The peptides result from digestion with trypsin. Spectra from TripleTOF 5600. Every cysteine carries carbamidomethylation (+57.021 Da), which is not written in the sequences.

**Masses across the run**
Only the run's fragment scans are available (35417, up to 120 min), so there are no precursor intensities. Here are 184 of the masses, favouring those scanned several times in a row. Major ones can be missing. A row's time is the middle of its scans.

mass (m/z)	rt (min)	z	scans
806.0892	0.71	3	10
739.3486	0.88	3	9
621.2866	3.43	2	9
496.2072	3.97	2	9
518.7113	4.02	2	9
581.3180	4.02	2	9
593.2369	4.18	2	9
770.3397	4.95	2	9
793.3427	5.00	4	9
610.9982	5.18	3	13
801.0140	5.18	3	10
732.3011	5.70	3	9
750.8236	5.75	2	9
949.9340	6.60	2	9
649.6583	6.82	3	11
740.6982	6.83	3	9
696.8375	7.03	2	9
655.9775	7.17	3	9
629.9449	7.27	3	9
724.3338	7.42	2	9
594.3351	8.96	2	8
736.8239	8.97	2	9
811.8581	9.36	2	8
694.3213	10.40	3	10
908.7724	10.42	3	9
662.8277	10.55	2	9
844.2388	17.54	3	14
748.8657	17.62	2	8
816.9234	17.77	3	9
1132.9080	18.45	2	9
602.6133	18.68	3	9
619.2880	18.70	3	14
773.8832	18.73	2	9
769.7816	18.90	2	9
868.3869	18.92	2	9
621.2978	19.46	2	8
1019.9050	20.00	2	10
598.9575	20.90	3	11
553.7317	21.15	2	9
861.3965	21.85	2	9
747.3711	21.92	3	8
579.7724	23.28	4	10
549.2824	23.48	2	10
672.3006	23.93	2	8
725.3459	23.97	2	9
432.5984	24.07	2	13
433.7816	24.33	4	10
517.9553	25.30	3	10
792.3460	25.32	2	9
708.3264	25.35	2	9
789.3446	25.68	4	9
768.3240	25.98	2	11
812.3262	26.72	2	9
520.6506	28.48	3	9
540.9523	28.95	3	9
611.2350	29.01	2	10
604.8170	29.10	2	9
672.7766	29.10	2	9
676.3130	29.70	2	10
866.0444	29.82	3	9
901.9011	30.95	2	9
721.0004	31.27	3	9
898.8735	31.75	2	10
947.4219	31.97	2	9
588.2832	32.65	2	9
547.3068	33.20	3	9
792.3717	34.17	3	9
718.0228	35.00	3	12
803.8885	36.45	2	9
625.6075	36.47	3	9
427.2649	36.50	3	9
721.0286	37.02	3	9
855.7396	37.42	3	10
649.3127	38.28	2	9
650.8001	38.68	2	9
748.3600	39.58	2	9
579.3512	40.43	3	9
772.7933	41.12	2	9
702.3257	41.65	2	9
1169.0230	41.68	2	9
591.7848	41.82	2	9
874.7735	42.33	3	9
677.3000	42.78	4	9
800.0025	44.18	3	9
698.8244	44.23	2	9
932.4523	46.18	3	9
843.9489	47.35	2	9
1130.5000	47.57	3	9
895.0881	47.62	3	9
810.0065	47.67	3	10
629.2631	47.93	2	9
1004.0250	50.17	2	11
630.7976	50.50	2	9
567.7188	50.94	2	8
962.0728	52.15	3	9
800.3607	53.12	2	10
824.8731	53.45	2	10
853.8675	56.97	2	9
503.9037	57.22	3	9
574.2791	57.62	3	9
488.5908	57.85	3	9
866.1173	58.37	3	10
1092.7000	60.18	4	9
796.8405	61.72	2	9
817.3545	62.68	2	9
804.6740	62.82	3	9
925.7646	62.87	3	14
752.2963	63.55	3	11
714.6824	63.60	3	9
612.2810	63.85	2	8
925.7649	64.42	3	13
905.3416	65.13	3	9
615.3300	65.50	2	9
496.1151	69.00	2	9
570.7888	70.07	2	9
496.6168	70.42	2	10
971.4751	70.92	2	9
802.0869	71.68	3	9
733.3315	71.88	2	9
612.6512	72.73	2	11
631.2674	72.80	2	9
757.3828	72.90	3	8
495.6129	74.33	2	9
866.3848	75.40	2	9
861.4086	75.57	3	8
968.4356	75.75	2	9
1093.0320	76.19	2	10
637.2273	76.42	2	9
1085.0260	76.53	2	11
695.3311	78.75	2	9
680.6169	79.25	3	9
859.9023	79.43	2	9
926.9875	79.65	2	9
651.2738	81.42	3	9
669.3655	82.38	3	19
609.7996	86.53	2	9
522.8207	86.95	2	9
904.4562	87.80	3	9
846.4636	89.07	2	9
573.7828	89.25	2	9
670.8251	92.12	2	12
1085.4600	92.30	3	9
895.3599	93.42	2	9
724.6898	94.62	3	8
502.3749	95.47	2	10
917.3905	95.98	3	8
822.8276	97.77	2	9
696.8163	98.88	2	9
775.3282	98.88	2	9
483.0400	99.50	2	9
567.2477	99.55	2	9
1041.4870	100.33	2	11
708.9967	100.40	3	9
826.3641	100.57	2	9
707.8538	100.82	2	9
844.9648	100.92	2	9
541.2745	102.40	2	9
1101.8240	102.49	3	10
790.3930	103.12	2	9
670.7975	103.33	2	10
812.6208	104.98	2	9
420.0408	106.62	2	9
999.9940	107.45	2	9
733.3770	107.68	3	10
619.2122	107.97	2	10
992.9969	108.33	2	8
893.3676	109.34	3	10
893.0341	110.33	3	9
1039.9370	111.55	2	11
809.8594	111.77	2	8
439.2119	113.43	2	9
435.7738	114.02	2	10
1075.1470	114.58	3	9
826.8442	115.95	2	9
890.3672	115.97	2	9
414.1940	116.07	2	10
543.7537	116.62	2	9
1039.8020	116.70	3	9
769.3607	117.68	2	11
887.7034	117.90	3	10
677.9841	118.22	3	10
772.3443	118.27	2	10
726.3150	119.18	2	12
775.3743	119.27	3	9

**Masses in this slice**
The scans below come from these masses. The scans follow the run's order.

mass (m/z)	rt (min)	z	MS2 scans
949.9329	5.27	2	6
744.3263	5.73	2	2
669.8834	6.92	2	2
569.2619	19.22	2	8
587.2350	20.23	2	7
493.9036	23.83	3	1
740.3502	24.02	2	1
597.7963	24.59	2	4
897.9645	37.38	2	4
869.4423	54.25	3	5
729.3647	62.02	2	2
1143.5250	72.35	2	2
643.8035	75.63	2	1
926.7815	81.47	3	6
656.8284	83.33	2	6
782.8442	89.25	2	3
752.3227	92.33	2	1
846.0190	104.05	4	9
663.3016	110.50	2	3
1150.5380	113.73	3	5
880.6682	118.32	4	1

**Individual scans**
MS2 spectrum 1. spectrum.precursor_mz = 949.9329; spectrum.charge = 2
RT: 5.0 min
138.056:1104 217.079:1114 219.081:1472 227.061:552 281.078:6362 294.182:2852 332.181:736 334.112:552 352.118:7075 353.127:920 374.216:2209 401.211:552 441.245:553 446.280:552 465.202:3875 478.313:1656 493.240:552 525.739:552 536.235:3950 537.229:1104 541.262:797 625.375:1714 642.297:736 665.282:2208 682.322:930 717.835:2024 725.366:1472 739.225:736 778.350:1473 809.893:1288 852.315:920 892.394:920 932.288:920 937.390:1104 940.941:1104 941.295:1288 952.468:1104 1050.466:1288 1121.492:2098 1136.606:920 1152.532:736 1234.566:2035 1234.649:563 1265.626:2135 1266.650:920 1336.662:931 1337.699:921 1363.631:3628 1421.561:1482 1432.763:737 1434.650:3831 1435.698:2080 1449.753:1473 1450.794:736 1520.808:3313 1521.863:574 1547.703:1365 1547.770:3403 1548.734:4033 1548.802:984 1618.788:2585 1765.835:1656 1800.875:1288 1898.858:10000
Ions assigned:
281.078 y2 +M(ox)D
352.118 y3 +A
465.202 y4 +L
536.235 y5 +A
665.282 y6 +E
778.350 y7 +L
892.394 y8 +N
1050.466 y10 +SA
1421.561 y13 +FGS(ph)
625.375 b6
1121.492 b11
1234.566 b12 +L
1363.631 b13 +E
1434.650 b14 +A
1547.770 b15 +L
1618.788 b16 +A
1765.835 b17 +M(ox)
217.079 y2-CH4SO
334.112 y3-H2O
1136.606 b12-H3PO4
1449.753 b15-H3PO4
1520.808 b16-H3PO4
940.941 parent-H2O 2+
1898.858 parent
219.081 int. AM(ox)
294.182 int. PPV
441.245 int. PPVF
Peptide: LAPPVFGS(ph)SANLEALAM(ox)D
Reliability: 0.75
Alternative assignments: LAPPVFGSS(ph)ANLEALAM(ox)D 0.25
The peaks do not settle the modification site.

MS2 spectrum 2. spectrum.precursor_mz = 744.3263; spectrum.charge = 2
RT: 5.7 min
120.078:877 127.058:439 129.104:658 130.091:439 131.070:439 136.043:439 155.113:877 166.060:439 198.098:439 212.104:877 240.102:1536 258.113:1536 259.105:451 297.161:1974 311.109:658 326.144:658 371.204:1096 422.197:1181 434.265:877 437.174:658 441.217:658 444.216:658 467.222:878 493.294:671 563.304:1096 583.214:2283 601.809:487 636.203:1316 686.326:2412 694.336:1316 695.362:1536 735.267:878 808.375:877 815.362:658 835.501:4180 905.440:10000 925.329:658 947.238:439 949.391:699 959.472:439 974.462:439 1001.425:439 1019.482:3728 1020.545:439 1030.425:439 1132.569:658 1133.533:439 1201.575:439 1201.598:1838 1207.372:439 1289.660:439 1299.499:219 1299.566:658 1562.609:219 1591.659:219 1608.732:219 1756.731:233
Ions assigned:
434.265 y4
563.304 y5 +E
694.336 y6 +M
905.440 y8 +PN
1019.482 y9 +N
1132.569 y10 +L
1299.566 y11 +S(ph)
583.214 b5
444.216 y8-H2O 2+
1201.598 y11-H3PO4
212.104 int. NP
326.144 int. NPN
Peptide: TSS(ph)LNPNMESSLK
Reliability: 0.90
Alternative assignments: TS(ph)SLNPNMESSLK 0.05
The peaks do not settle the modification site.

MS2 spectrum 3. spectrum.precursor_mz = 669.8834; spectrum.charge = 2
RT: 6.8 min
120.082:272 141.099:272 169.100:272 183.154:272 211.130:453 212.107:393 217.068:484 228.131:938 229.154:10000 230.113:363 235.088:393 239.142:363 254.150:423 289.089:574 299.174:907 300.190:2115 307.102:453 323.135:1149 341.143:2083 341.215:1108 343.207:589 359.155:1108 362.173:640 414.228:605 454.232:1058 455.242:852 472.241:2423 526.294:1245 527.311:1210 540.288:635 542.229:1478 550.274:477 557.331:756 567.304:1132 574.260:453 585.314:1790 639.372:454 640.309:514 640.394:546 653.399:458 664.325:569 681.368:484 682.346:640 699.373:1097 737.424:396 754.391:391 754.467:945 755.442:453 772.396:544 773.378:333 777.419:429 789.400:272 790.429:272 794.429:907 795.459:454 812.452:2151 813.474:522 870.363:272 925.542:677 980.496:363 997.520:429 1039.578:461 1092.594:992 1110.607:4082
Ions assigned:
229.154 y2 +PL
300.190 y3 +A
414.228 y4 +N
527.311 y5 +I
640.394 y6 +I
359.155 b3 +ETQ
472.241 b4 +L
585.314 b5 +I
699.373 b6 +N
812.452 b7 +I
925.542 b8 +I
1039.578 b9 +N
1110.607 b10 +A
737.424 y7-NH3
341.143 b3-H2O
454.232 b4-H2O
567.304 b5-H2O
681.368 b6-H2O
682.346 b6-NH3
794.429 b7-H2O
1092.594 b10-H2O
557.331 a5
230.113 int. TQ
341.215 int. LIN
Peptide: ETQLINIINAPL
Reliability: 0.99

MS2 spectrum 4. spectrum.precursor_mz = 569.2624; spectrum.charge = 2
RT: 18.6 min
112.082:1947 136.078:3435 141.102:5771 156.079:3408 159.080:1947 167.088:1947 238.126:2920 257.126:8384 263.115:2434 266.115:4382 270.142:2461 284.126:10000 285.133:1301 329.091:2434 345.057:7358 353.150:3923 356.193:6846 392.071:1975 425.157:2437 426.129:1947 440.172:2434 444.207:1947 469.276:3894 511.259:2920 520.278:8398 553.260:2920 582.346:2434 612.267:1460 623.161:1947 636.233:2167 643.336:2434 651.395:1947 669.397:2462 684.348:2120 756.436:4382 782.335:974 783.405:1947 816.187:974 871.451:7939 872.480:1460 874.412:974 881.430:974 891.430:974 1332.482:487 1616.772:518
Ions assigned:
156.079 y1 +H
257.126 y2 +T
356.193 y3 +V
469.276 y4 +L
669.397 y6 +SL
756.436 y7 +S
871.451 y8 +D
782.335 b7
651.395 y6-H2O
284.126 b3-H3PO4
684.348 b7-H3PO4
520.278 parent-H3PO4 2+
Peptide: S(ph)VDSSLLVTH
Reliability: 0.99

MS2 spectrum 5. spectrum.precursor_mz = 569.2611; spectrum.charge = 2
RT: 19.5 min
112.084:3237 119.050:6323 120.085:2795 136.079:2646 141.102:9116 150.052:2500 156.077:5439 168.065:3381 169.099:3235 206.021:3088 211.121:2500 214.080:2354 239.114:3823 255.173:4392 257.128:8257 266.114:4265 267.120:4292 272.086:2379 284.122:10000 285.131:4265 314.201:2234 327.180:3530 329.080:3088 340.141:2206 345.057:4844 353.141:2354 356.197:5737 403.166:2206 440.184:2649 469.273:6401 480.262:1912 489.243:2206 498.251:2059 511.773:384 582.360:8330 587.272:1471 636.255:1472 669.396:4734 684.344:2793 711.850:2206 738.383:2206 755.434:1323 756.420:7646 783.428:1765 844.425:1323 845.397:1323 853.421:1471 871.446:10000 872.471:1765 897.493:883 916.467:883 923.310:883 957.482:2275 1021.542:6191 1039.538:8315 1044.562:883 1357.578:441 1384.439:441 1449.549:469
Same precursor as scan 4. Recurring here: that scan's y1, y2, y3, y4, y6, y7 and y8.
Ions assigned:
156.077 y1 +H
257.128 y2 +T
356.197 y3 +V
469.273 y4 +L
582.360 y5 +L
669.396 y6 +S
756.420 y7 +S
871.446 y8 +D
239.114 y2-H2O
169.099 b2-H3PO4
284.122 b3-H3PO4
684.344 b7-H3PO4
783.428 b8-H3PO4
Peptide: S(ph)VDSSLLVTH
Reliability: 0.99

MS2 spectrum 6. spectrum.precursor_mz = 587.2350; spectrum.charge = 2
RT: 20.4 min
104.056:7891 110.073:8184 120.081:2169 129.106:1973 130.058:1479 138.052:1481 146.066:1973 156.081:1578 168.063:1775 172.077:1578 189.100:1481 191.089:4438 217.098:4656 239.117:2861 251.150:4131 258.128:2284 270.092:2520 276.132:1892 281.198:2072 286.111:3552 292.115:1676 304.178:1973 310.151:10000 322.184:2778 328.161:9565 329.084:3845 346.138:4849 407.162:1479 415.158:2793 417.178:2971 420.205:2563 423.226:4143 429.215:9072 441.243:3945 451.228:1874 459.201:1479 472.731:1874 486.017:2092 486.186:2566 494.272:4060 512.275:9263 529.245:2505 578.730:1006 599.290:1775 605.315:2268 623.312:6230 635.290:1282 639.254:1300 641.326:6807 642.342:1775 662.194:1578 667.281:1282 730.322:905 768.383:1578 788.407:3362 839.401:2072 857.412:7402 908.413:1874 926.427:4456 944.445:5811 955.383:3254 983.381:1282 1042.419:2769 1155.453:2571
Ions assigned:
328.161 y3 +HTA
441.243 y4 +L
512.275 y5 +A
641.326 y6 +E
788.407 y7 +F
955.383 y8 +S(ph)
1042.419 y9 +S
662.194 b5
983.381 b8 +ALH
310.151 y3-H2O
494.272 y5-H2O
623.312 y6-H2O
857.412 y8-H3PO4
429.215 y8-H3PO4 2+
944.445 y9-H3PO4
472.731 y9-H3PO4 2+
191.089 a2
578.730 parent-NH3 2+
251.150 int. LH
322.184 int. ALH
451.228 int. EALH
104.056 imm. M
110.073 imm. H
120.081 imm. F
Peptide: MSS(ph)FEALHTA
Reliability: 0.95

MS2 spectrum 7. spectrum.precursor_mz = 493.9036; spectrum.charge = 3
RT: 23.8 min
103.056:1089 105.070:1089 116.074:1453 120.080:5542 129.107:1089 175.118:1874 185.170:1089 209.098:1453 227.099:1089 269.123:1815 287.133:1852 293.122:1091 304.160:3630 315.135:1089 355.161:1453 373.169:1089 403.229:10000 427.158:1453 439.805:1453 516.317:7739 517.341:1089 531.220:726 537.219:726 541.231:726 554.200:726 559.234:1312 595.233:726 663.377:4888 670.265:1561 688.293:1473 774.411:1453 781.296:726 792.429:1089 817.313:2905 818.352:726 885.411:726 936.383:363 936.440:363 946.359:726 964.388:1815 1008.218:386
Ions assigned:
175.118 y1 +R
304.160 y2 +E
403.229 y3 +V
516.317 y4 +L
663.377 y5 +F
792.429 y6 +E
373.169 b3 +DKE
559.234 b5 +DA
817.313 b7 +EE
964.388 b8 +F
287.133 y2-NH3
774.411 y6-H2O
227.099 b2-NH3
355.161 b3-H2O
541.231 b5-H2O
670.265 b6-H2O
120.080 imm. F
Peptide: DKEDAEEFLVER
Reliability: 0.99

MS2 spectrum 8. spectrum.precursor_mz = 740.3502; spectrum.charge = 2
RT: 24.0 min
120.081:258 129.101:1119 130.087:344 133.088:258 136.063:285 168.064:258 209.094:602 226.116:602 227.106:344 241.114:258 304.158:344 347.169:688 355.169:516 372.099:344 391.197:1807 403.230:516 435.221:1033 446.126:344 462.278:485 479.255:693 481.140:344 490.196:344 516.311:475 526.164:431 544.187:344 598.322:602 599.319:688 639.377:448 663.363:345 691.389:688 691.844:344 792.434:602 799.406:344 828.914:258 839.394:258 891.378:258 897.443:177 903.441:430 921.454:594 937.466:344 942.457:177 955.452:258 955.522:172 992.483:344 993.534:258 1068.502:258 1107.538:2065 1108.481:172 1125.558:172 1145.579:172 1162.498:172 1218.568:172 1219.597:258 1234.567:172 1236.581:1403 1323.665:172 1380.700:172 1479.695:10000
The same neutral mass as scan 7, at another charge and at about the same time. Shared peaks include scan 7's y2, y3, y4 and y6.
Ions assigned:
304.158 y2 +ER
403.230 y3 +V
516.311 y4 +L
792.434 y6 +EF
921.454 y7 +E
1107.538 y9 +DA
1236.581 y10 +E
903.441 y7-H2O
1218.568 y10-H2O
226.116 b2-H2O
227.106 b2-NH3
1479.695 parent
120.081 imm. F
Peptide: DKEDAEEFLVER
Reliability: 0.99

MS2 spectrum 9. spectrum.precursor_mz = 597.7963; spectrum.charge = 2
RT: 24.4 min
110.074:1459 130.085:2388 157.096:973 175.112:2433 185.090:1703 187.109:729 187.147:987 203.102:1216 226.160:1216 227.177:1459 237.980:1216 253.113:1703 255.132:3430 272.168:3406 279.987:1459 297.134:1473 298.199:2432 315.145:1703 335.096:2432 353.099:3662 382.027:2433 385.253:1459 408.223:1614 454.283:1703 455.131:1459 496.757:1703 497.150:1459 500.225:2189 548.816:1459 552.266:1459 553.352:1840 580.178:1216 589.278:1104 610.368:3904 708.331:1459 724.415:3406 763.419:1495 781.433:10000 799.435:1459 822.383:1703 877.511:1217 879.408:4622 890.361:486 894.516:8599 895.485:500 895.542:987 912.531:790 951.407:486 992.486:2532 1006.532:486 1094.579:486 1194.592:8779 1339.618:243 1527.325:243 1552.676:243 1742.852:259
Ions assigned:
272.168 y2 +PR
385.253 y3 +L
708.331 y6 +GVS(ph)
822.383 y7 +N
879.408 y8 +G
992.486 y9 +L
496.757 y9 2+
203.102 b2 +TT
454.283 y4-H3PO4
553.352 y5-H3PO4
610.368 y6-H3PO4
724.415 y7-H3PO4
781.433 y8-H3PO4
894.516 y9-H3PO4
185.090 b2-H2O
548.816 parent-H3PO4 2+
589.278 parent-NH3 2+
157.096 int. GV
Peptide: TTLGNGVS(ph)LPR
Reliability: 0.99

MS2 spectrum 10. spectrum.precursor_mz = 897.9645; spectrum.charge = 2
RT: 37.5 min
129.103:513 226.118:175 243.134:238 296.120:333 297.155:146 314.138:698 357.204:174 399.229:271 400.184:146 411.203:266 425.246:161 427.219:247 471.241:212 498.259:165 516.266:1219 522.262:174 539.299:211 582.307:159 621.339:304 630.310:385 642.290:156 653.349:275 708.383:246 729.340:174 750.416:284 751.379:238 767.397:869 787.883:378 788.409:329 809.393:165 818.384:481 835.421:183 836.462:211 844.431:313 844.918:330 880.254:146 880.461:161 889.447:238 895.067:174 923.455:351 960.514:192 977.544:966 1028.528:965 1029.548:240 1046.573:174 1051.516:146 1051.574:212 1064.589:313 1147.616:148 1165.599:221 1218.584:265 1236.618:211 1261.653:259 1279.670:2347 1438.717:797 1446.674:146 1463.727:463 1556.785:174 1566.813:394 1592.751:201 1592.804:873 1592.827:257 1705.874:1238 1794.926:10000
Ions assigned:
516.266 y5
630.310 y6 +N
818.384 y8 +ST
1028.528 y10 +PL
1438.717 y14
1566.813 y15 +K
653.349 b6
767.397 b7 +N
977.544 b9 +PL
1064.589 b10 +S
1165.599 b11 +T
1279.670 b12 +N
1463.727 b14 +PS
1592.804 b15 +E
1705.874 b16 +I
498.259 y5-H2O
960.514 b9-NH3
1046.573 b10-H2O
1147.616 b11-H2O
1261.653 b12-H2O
787.883 b15-H2O 2+
844.431 b16-H2O 2+
844.918 b16-NH3 2+
889.447 parent-NH3 2+
1794.926 parent
226.118 int. PQ
243.134 int. EI
297.155 int. PQA
314.138 int. PSE
400.184 int. STNP
427.219 int. PSEI
621.339 int. PQANPL
Peptide: DIKPQANPLSTNPSEIA
Reliability: 0.99

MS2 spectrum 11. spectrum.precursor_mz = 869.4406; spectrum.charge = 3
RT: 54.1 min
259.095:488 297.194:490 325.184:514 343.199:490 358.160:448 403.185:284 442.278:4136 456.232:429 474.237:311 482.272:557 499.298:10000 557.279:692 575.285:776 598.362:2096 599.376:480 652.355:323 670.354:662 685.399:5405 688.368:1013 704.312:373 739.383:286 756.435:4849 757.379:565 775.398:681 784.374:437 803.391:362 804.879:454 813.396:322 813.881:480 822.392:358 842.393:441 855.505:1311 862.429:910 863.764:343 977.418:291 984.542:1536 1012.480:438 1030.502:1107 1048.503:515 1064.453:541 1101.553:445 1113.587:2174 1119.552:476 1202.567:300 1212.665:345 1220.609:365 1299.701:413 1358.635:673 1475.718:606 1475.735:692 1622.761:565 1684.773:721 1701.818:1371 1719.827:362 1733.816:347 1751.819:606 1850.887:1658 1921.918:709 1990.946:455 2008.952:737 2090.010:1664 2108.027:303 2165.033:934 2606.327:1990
Ions assigned:
442.278 y4
499.298 y5 +G
598.362 y6 +V
685.399 y7 +S
756.435 y8 +A
855.505 y9 +V
984.542 y10 +E
1113.587 y11 +E
1212.665 y12 +V
1299.701 y13 +S
343.199 b4
474.237 b5 +M
575.285 b6 +T
688.368 b7 +L
775.398 b8 +S
862.429 b9 +S
1048.503 b10 +W
1119.552 b11 +A
1220.609 b12 +T
1622.761 b16
1751.819 b17 +E
1850.887 b18 +V
1921.918 b19 +A
2008.952 b20 +S
2108.027 b21 +V
2165.033 b22 +G
482.272 y5-NH3
325.184 b4-H2O
456.232 b5-H2O
557.279 b6-H2O
670.354 b7-H2O
757.379 b8-H2O
1030.502 b10-H2O
1101.553 b11-H2O
1202.567 b12-H2O
1475.718 b15-H2O
1733.816 b17-H2O
1990.946 b20-H2O
2090.010 b21-H2O
863.764 parent-NH3 3+
358.160 int. VEE
403.185 int. SSVE
Peptide: AGTIMTLSSWATSSVEEVASVGPGIR
Reliability: 0.99

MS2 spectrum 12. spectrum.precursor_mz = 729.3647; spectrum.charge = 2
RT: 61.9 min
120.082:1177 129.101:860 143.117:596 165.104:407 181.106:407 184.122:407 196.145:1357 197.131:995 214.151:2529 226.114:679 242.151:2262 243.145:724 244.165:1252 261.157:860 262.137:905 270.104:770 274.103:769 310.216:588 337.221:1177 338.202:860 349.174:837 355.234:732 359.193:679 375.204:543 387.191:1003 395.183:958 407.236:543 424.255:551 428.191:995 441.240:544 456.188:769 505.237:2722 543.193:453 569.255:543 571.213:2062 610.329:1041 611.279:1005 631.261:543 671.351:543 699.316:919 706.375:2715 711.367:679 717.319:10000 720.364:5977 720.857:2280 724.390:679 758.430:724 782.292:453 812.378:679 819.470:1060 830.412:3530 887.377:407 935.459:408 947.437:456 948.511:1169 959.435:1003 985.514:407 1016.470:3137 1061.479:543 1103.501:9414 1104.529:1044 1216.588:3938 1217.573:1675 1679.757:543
Ions assigned:
262.137 y2 +DK
505.237 y4 +GW
717.319 y6 +PD
830.412 y7 +L
959.435 y8 +E
1016.470 y9 +G
1103.501 y10 +S
1216.588 y11 +I
242.151 b2 +QL
355.234 b3 +I
129.101 y1-H2O
699.316 y6-H2O
812.378 y7-H2O
337.221 b3-H2O
338.202 b3-NH3
424.255 b4-H2O
610.329 b6-H2O
724.390 b7-NH3
720.364 parent-H2O 2+
720.857 parent-NH3 2+
274.103 int. SGE
456.188 int. PDGW
571.213 int. PDGWD
Peptide: QLISGELPDGWDK
Reliability: 0.99

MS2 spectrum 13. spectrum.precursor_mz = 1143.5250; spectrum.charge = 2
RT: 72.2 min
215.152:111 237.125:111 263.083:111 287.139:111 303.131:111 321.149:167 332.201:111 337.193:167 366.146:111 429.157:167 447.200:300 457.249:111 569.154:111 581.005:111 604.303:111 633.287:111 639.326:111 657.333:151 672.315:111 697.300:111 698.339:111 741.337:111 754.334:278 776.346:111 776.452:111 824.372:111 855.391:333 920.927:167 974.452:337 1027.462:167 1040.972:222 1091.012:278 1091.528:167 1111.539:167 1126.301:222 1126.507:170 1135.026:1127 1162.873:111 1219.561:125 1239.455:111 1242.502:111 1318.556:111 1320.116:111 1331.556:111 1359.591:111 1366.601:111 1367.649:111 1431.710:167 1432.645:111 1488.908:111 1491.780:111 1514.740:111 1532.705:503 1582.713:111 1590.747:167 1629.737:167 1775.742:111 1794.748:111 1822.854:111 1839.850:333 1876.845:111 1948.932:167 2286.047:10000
Ions assigned: none made
Peptide: no peptide assigned

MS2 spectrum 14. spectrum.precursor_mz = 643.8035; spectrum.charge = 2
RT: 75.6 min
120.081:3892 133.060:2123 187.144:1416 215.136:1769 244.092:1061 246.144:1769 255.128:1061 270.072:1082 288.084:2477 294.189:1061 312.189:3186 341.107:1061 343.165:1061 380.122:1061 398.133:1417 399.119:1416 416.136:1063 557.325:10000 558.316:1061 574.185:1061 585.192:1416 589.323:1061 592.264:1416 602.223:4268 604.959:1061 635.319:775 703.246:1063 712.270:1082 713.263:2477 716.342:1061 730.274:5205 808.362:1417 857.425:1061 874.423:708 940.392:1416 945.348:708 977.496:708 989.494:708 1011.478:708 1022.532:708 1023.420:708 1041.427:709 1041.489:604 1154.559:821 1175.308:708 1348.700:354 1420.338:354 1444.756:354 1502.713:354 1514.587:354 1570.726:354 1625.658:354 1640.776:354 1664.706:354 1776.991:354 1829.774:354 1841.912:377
Ions assigned:
133.060 y1 +N
246.144 y2 +L
557.325 y5 +PLT
288.084 b3 +DGD
416.136 b4 +Q
602.223 b5 +W
730.274 b6 +Q
1154.559 b10
270.072 b3-H2O
398.133 b4-H2O
399.119 b4-NH3
585.192 b5-NH3
712.270 b6-H2O
713.263 b6-NH3
187.144 int. LT-CO
215.136 int. LT
244.092 int. DQ
312.189 int. PLT
Peptide: DGDQWQPLTLN
Reliability: 0.99

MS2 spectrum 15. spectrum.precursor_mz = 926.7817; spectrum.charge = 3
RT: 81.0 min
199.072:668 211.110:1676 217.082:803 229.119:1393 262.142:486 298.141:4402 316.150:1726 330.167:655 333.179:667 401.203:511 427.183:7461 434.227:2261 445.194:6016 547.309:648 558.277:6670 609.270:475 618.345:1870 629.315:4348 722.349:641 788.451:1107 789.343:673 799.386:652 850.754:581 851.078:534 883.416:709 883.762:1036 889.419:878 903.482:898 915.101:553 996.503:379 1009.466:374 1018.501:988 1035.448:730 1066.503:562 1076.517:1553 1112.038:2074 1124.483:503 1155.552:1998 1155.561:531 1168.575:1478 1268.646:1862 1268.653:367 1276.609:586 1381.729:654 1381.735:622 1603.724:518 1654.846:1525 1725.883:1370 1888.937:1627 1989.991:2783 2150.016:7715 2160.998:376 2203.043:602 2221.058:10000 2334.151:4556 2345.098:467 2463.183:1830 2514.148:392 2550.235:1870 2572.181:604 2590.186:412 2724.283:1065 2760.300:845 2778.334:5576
Ions assigned:
262.142 y2 +DK
333.179 y3 +A
434.227 y4 +T
547.309 y5 +I
618.345 y6 +A
788.451 y8 +GI
903.482 y9 +D
1018.501 y10 +D
1155.561 y11 +H
1268.646 y12 +L
1381.735 y13 +I
1654.846 y15 +CL
1725.883 y16 +A
1888.937 y17 +Y
1989.991 y18 +T
2150.016 y19 +C
2221.058 y20 +A
2334.151 y21 +L
2463.183 y22 +E
2550.235 y23 +S
883.762 y24 3+ +V
229.119 b2 +(ac)-SV
316.150 b3 +S
445.194 b4 +E
558.277 b5 +L
629.315 b6 +A
789.343 b7 +C
1124.483 b10 +TYA
2160.998 b19
2345.098 b21 +AI
1066.503 y19-H2O 2+
2203.043 y20-H2O
211.110 b2-H2O
298.141 b3-H2O
427.183 b4-H2O
1035.448 b9-H2O
2778.334 parent
199.072 int. SE-H2O
217.082 int. SE
330.167 int. SEL
401.203 int. SELA
Peptide: (ac)-SVSELACTYACLILHDDGIAITADK
Reliability: 0.99

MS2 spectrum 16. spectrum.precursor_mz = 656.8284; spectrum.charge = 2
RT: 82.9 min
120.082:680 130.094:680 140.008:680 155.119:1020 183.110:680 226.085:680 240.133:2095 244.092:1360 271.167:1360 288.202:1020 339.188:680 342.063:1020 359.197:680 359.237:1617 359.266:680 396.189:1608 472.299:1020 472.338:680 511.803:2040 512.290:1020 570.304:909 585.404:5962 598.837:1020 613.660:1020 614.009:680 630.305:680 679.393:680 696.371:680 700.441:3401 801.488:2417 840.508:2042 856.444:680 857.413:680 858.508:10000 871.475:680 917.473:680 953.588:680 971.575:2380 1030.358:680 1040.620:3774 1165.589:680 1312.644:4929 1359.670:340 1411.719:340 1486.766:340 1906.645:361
Ions assigned:
288.202 y2 +LR
359.237 y3 +A
585.404 y5 +LI
700.441 y6 +D
801.488 y7 +T
858.508 y8 +G
971.575 y9 +L
342.063 b3 +S(ph)SS
840.508 y8-H2O
953.588 y9-H2O
1040.620 y10-H2O
244.092 b3-H3PO4
856.444 b9-H3PO4
140.008 a1
1312.644 parent
Peptide: S(ph)SSLGTDLIALR
Reliability: 0.35
Alternative assignments: SSS(ph)LGTDLIALR 0.35; SS(ph)SLGTDLIALR 0.30
The peaks do not settle the modification site.

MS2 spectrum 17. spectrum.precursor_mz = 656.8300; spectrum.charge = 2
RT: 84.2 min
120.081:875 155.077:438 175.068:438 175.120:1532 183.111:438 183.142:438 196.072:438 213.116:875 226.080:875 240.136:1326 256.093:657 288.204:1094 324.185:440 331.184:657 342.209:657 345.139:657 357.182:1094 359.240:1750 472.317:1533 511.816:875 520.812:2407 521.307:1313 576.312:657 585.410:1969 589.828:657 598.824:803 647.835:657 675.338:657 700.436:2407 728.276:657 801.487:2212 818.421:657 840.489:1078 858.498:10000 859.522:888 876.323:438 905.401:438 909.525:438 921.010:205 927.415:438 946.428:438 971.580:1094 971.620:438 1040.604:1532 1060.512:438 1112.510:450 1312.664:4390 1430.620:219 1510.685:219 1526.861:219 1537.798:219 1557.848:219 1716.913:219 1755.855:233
Ions assigned:
175.120 y1 +R
288.204 y2 +L
359.240 y3 +A
472.317 y4 +I
585.410 y5 +L
700.436 y6 +D
801.487 y7 +T
858.498 y8 +G
971.580 y9 +L
175.068 b2 +SS
342.209 y3-NH3
840.489 y8-H2O
1040.604 y10-H3PO4
520.812 y10-H3PO4 2+
357.182 b4-H3PO4
647.835 parent-H2O 2+
Peptide: SSS(ph)LGTDLIALR
Reliability: 0.98

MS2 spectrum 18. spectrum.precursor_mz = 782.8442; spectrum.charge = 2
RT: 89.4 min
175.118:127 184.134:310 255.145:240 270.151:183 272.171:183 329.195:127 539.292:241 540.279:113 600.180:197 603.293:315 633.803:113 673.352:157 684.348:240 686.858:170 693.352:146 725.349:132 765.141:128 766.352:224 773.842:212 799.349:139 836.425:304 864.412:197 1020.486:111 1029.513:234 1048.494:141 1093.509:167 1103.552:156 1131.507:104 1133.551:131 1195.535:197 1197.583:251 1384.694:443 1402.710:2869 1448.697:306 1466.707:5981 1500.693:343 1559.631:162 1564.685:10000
Ions assigned:
175.118 y1 +R
272.171 y2 +P
603.293 y5 +PSM(ox)
766.352 y6 +Y
1197.583 y10
799.349 b7
255.145 y2-NH3
539.292 y5-CH4SO
1093.509 y9-NH3
633.803 y11-H3PO4 2+
864.412 b8-H3PO4
1048.494 b10-H3PO4
1195.535 b11-H3PO4
773.842 parent-H2O 2+
1564.685 parent
Peptide: SLS(ph)SSTRYPSM(ox)PR
Reliability: 0.45
Alternative assignments: S(ph)LSSSTRYPSM(ox)PR 0.25; SLSS(ph)STRYPSM(ox)PR 0.15
The peaks do not settle the modification site.

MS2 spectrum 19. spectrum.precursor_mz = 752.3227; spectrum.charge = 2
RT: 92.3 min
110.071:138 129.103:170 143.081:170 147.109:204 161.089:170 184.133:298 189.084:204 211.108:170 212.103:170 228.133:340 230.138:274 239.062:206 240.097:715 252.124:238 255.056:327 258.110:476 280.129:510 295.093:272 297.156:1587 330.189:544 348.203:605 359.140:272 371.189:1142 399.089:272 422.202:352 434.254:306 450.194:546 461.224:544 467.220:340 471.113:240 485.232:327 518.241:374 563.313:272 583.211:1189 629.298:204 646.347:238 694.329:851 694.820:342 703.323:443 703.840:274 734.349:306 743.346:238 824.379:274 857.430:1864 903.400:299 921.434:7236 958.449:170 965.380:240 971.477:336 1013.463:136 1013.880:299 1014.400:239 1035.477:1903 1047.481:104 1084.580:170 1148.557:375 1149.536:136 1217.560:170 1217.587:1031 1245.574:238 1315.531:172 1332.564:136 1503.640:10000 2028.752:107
Relative to scan 2, the neutral mass is about 15.99 Da heavier. The peaks in common include scan 2's b5 and y4. Moved by the same mass: that scan's y8 to 921.434, y9 to 1035.477, y10 to 1148.557.
Ions assigned:
434.254 y4
824.379 y7 +NM(ox)E
921.434 y8 +P
461.224 y8 2+
1035.477 y9 +N
518.241 y9 2+
1148.557 y10 +L
189.084 b2 +TS
583.211 b5 +S(ph)LN
129.103 y1-H2O
857.430 y8-CH4SO
971.477 y9-CH4SO
1217.587 y11-H3PO4
258.110 b3-H3PO4
371.189 b4-H3PO4
485.232 b5-H3PO4
1503.640 parent
359.140 int. PNM(ox)
Peptide: TSS(ph)LNPNM(ox)ESSLK
Reliability: 0.90

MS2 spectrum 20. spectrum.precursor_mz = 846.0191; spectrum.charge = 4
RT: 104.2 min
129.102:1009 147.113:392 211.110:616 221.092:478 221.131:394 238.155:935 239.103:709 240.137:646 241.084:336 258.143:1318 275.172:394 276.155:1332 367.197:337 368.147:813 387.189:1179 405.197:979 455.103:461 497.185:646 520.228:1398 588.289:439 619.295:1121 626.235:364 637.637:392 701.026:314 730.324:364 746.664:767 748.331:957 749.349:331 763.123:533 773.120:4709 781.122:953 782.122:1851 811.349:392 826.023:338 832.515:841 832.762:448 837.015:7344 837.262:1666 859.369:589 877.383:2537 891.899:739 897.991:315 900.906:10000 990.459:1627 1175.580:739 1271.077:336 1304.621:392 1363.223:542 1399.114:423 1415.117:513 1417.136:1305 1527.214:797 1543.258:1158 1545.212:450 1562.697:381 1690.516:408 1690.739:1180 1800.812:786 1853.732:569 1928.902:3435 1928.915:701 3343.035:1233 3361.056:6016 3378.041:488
Ions assigned: none made
Peptide: none found

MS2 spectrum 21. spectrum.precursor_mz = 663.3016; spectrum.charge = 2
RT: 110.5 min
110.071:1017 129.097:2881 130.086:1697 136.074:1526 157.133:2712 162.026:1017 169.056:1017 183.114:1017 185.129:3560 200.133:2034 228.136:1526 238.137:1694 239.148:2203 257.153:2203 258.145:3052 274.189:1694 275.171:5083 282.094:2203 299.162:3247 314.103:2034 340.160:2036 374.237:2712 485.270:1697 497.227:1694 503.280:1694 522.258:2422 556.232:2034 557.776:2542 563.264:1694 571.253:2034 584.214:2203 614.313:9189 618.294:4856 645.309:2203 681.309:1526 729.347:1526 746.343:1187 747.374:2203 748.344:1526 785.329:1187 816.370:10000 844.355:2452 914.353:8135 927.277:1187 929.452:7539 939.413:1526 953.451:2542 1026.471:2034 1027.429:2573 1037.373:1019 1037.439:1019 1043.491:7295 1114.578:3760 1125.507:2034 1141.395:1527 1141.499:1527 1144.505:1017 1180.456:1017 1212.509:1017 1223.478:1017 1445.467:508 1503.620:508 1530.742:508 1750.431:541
Ions assigned:
275.171 y2 +QK
374.237 y3 +V
503.280 y4 +E
914.353 y7 +S(ph)ED
1027.429 y8 +L
1141.499 y9 +N
571.253 y9 2+
1212.509 y10 +A
185.129 b2 +LA
130.086 y1-NH3
258.145 y2-NH3
485.270 y4-H2O
729.347 y6-H2O
816.370 y7-H3PO4
929.452 y8-H3PO4
1043.491 y9-H3PO4
522.258 y9-H3PO4 2+
557.776 y10-H3PO4 2+
953.451 b9-H3PO4
157.133 a2
614.313 parent-H3PO4 2+
228.136 int. NL
Peptide: LANLS(ph)EDEVQK
Reliability: 0.99

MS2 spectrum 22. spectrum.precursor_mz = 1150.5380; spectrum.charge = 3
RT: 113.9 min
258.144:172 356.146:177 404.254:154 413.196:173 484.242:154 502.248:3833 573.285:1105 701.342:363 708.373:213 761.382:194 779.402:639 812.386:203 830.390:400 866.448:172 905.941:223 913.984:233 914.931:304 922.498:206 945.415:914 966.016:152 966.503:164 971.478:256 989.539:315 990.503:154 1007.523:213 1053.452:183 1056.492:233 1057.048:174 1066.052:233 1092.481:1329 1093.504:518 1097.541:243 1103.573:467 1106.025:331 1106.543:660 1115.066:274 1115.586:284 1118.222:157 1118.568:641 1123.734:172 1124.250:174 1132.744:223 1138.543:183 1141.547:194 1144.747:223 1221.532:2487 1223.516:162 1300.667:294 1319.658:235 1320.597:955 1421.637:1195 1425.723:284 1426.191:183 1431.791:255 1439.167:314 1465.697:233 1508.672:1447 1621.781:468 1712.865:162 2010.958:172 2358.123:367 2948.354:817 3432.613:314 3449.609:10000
Ions assigned:
502.248 y4
573.285 y5 +A
701.342 y6 +Q
830.390 y7 +E
945.415 y8 +D
1092.481 y9 +F
1221.532 y10 +E
1320.597 y11 +V
1421.637 y12 +T
1508.672 y13 +S
1621.781 y14 +L
708.373 b7
779.402 b8 +A
989.539 b10 +PI
1103.573 b11 +N
914.931 b17 2+
971.478 b18 2+ +L
2358.123 b22
1439.167 b26 2+
2948.354 b27 +A
258.144 y2-H2O
484.242 y4-H2O
812.386 y7-H2O
761.382 b8-H2O
1300.667 b13-H2O
922.498 b18-H3PO4 2+
2010.958 b19-H2O
966.016 b19-H3PO4 2+
1056.492 b20-H2O 2+
1066.052 b21-H3PO4 2+
1106.025 b21-H2O 2+
1106.543 b21-NH3 2+
1465.697 b27-H2O 2+
3449.609 parent
356.146 int. PEE
Peptide: EGLASIHAPINSQLS(ph)TELSTVEFDEQAPEEK
Reliability: 0.45
Alternative assignments: EGLASIHAPINS(ph)QLSTELSTVEFDEQAPEEK 0.40; EGLASIHAPINSQLST(ph)ELSTVEFDEQAPEEK 0.15
The peaks do not settle the modification site.

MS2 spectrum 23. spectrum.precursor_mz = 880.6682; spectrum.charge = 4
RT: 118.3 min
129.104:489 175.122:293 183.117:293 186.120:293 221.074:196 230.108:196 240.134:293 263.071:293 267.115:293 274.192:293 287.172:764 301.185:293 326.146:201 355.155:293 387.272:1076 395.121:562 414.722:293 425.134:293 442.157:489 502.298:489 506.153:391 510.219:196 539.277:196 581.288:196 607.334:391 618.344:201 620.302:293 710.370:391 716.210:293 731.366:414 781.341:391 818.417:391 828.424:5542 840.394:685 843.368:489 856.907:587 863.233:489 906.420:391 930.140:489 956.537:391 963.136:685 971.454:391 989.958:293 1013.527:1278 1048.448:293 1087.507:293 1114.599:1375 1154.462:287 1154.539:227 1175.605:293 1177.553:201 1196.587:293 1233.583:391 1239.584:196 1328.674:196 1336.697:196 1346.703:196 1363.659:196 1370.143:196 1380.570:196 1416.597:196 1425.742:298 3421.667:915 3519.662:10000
Ions assigned:
175.122 y1 +R
274.192 y2 +V
387.272 y3 +L
502.298 y4 +D
731.366 y6 +ND
828.424 y7 +P
414.722 y7 2+
1013.527 y9 +GK
1114.599 y10 +T
607.334 y11 2+ +V
1328.674 y12 +D
1425.742 y13 +P
263.071 b2 +DM(ox)
506.153 b4 +DQ
442.157 b4-CH4SO
781.341 b13-NH3 2+
1154.539 b21-H3PO4 2+
1233.583 b23-H3PO4 2+
3519.662 parent
287.172 int. TGK
Peptide: DM(ox)DQKPLGS(ph)PKRENVDSTPDVTGKPNDDLVR
Reliability: 0.50
Alternative assignments: DM(ox)DQKPLGSPKRENVDST(ph)PDVTGKPNDDLVR 0.20; DM(ox)DQKPLGSPKRENVDS(ph)TPDVTGKPNDDLVR 0.20
The peaks do not settle the modification site.

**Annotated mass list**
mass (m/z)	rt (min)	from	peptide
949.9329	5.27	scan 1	LAPPVFGS(ph)SANLEALAM(ox)D (site uncertain)
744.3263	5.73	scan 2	TSS(ph)LNPNMESSLK (site uncertain)
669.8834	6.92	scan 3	ETQLINIINAPL
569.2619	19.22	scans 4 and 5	S(ph)VDSSLLVTH
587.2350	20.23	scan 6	MSS(ph)FEALHTA
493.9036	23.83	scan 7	DKEDAEEFLVER
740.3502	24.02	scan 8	DKEDAEEFLVER
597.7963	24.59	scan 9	TTLGNGVS(ph)LPR
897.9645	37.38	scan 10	DIKPQANPLSTNPSEIA
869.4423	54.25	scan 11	AGTIMTLSSWATSSVEEVASVGPGIR
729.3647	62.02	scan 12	QLISGELPDGWDK
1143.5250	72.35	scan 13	unlabelled
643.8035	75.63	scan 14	DGDQWQPLTLN
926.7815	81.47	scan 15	(ac)-SVSELACTYACLILHDDGIAITADK
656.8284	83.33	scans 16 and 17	SSS(ph)LGTDLIALR
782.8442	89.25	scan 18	SLS(ph)SSTRYPSM(ox)PR (site uncertain)
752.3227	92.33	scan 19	TSS(ph)LNPNM(ox)ESSLK
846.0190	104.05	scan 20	unlabelled
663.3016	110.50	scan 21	LANLS(ph)EDEVQK
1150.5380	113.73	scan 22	EGLASIHAPINSQLS(ph)TELSTVEFDEQAPEEK (site uncertain)
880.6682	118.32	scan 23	DM(ox)DQKPLGS(ph)PKRENVDSTPDVTGKPNDDLVR (site uncertain)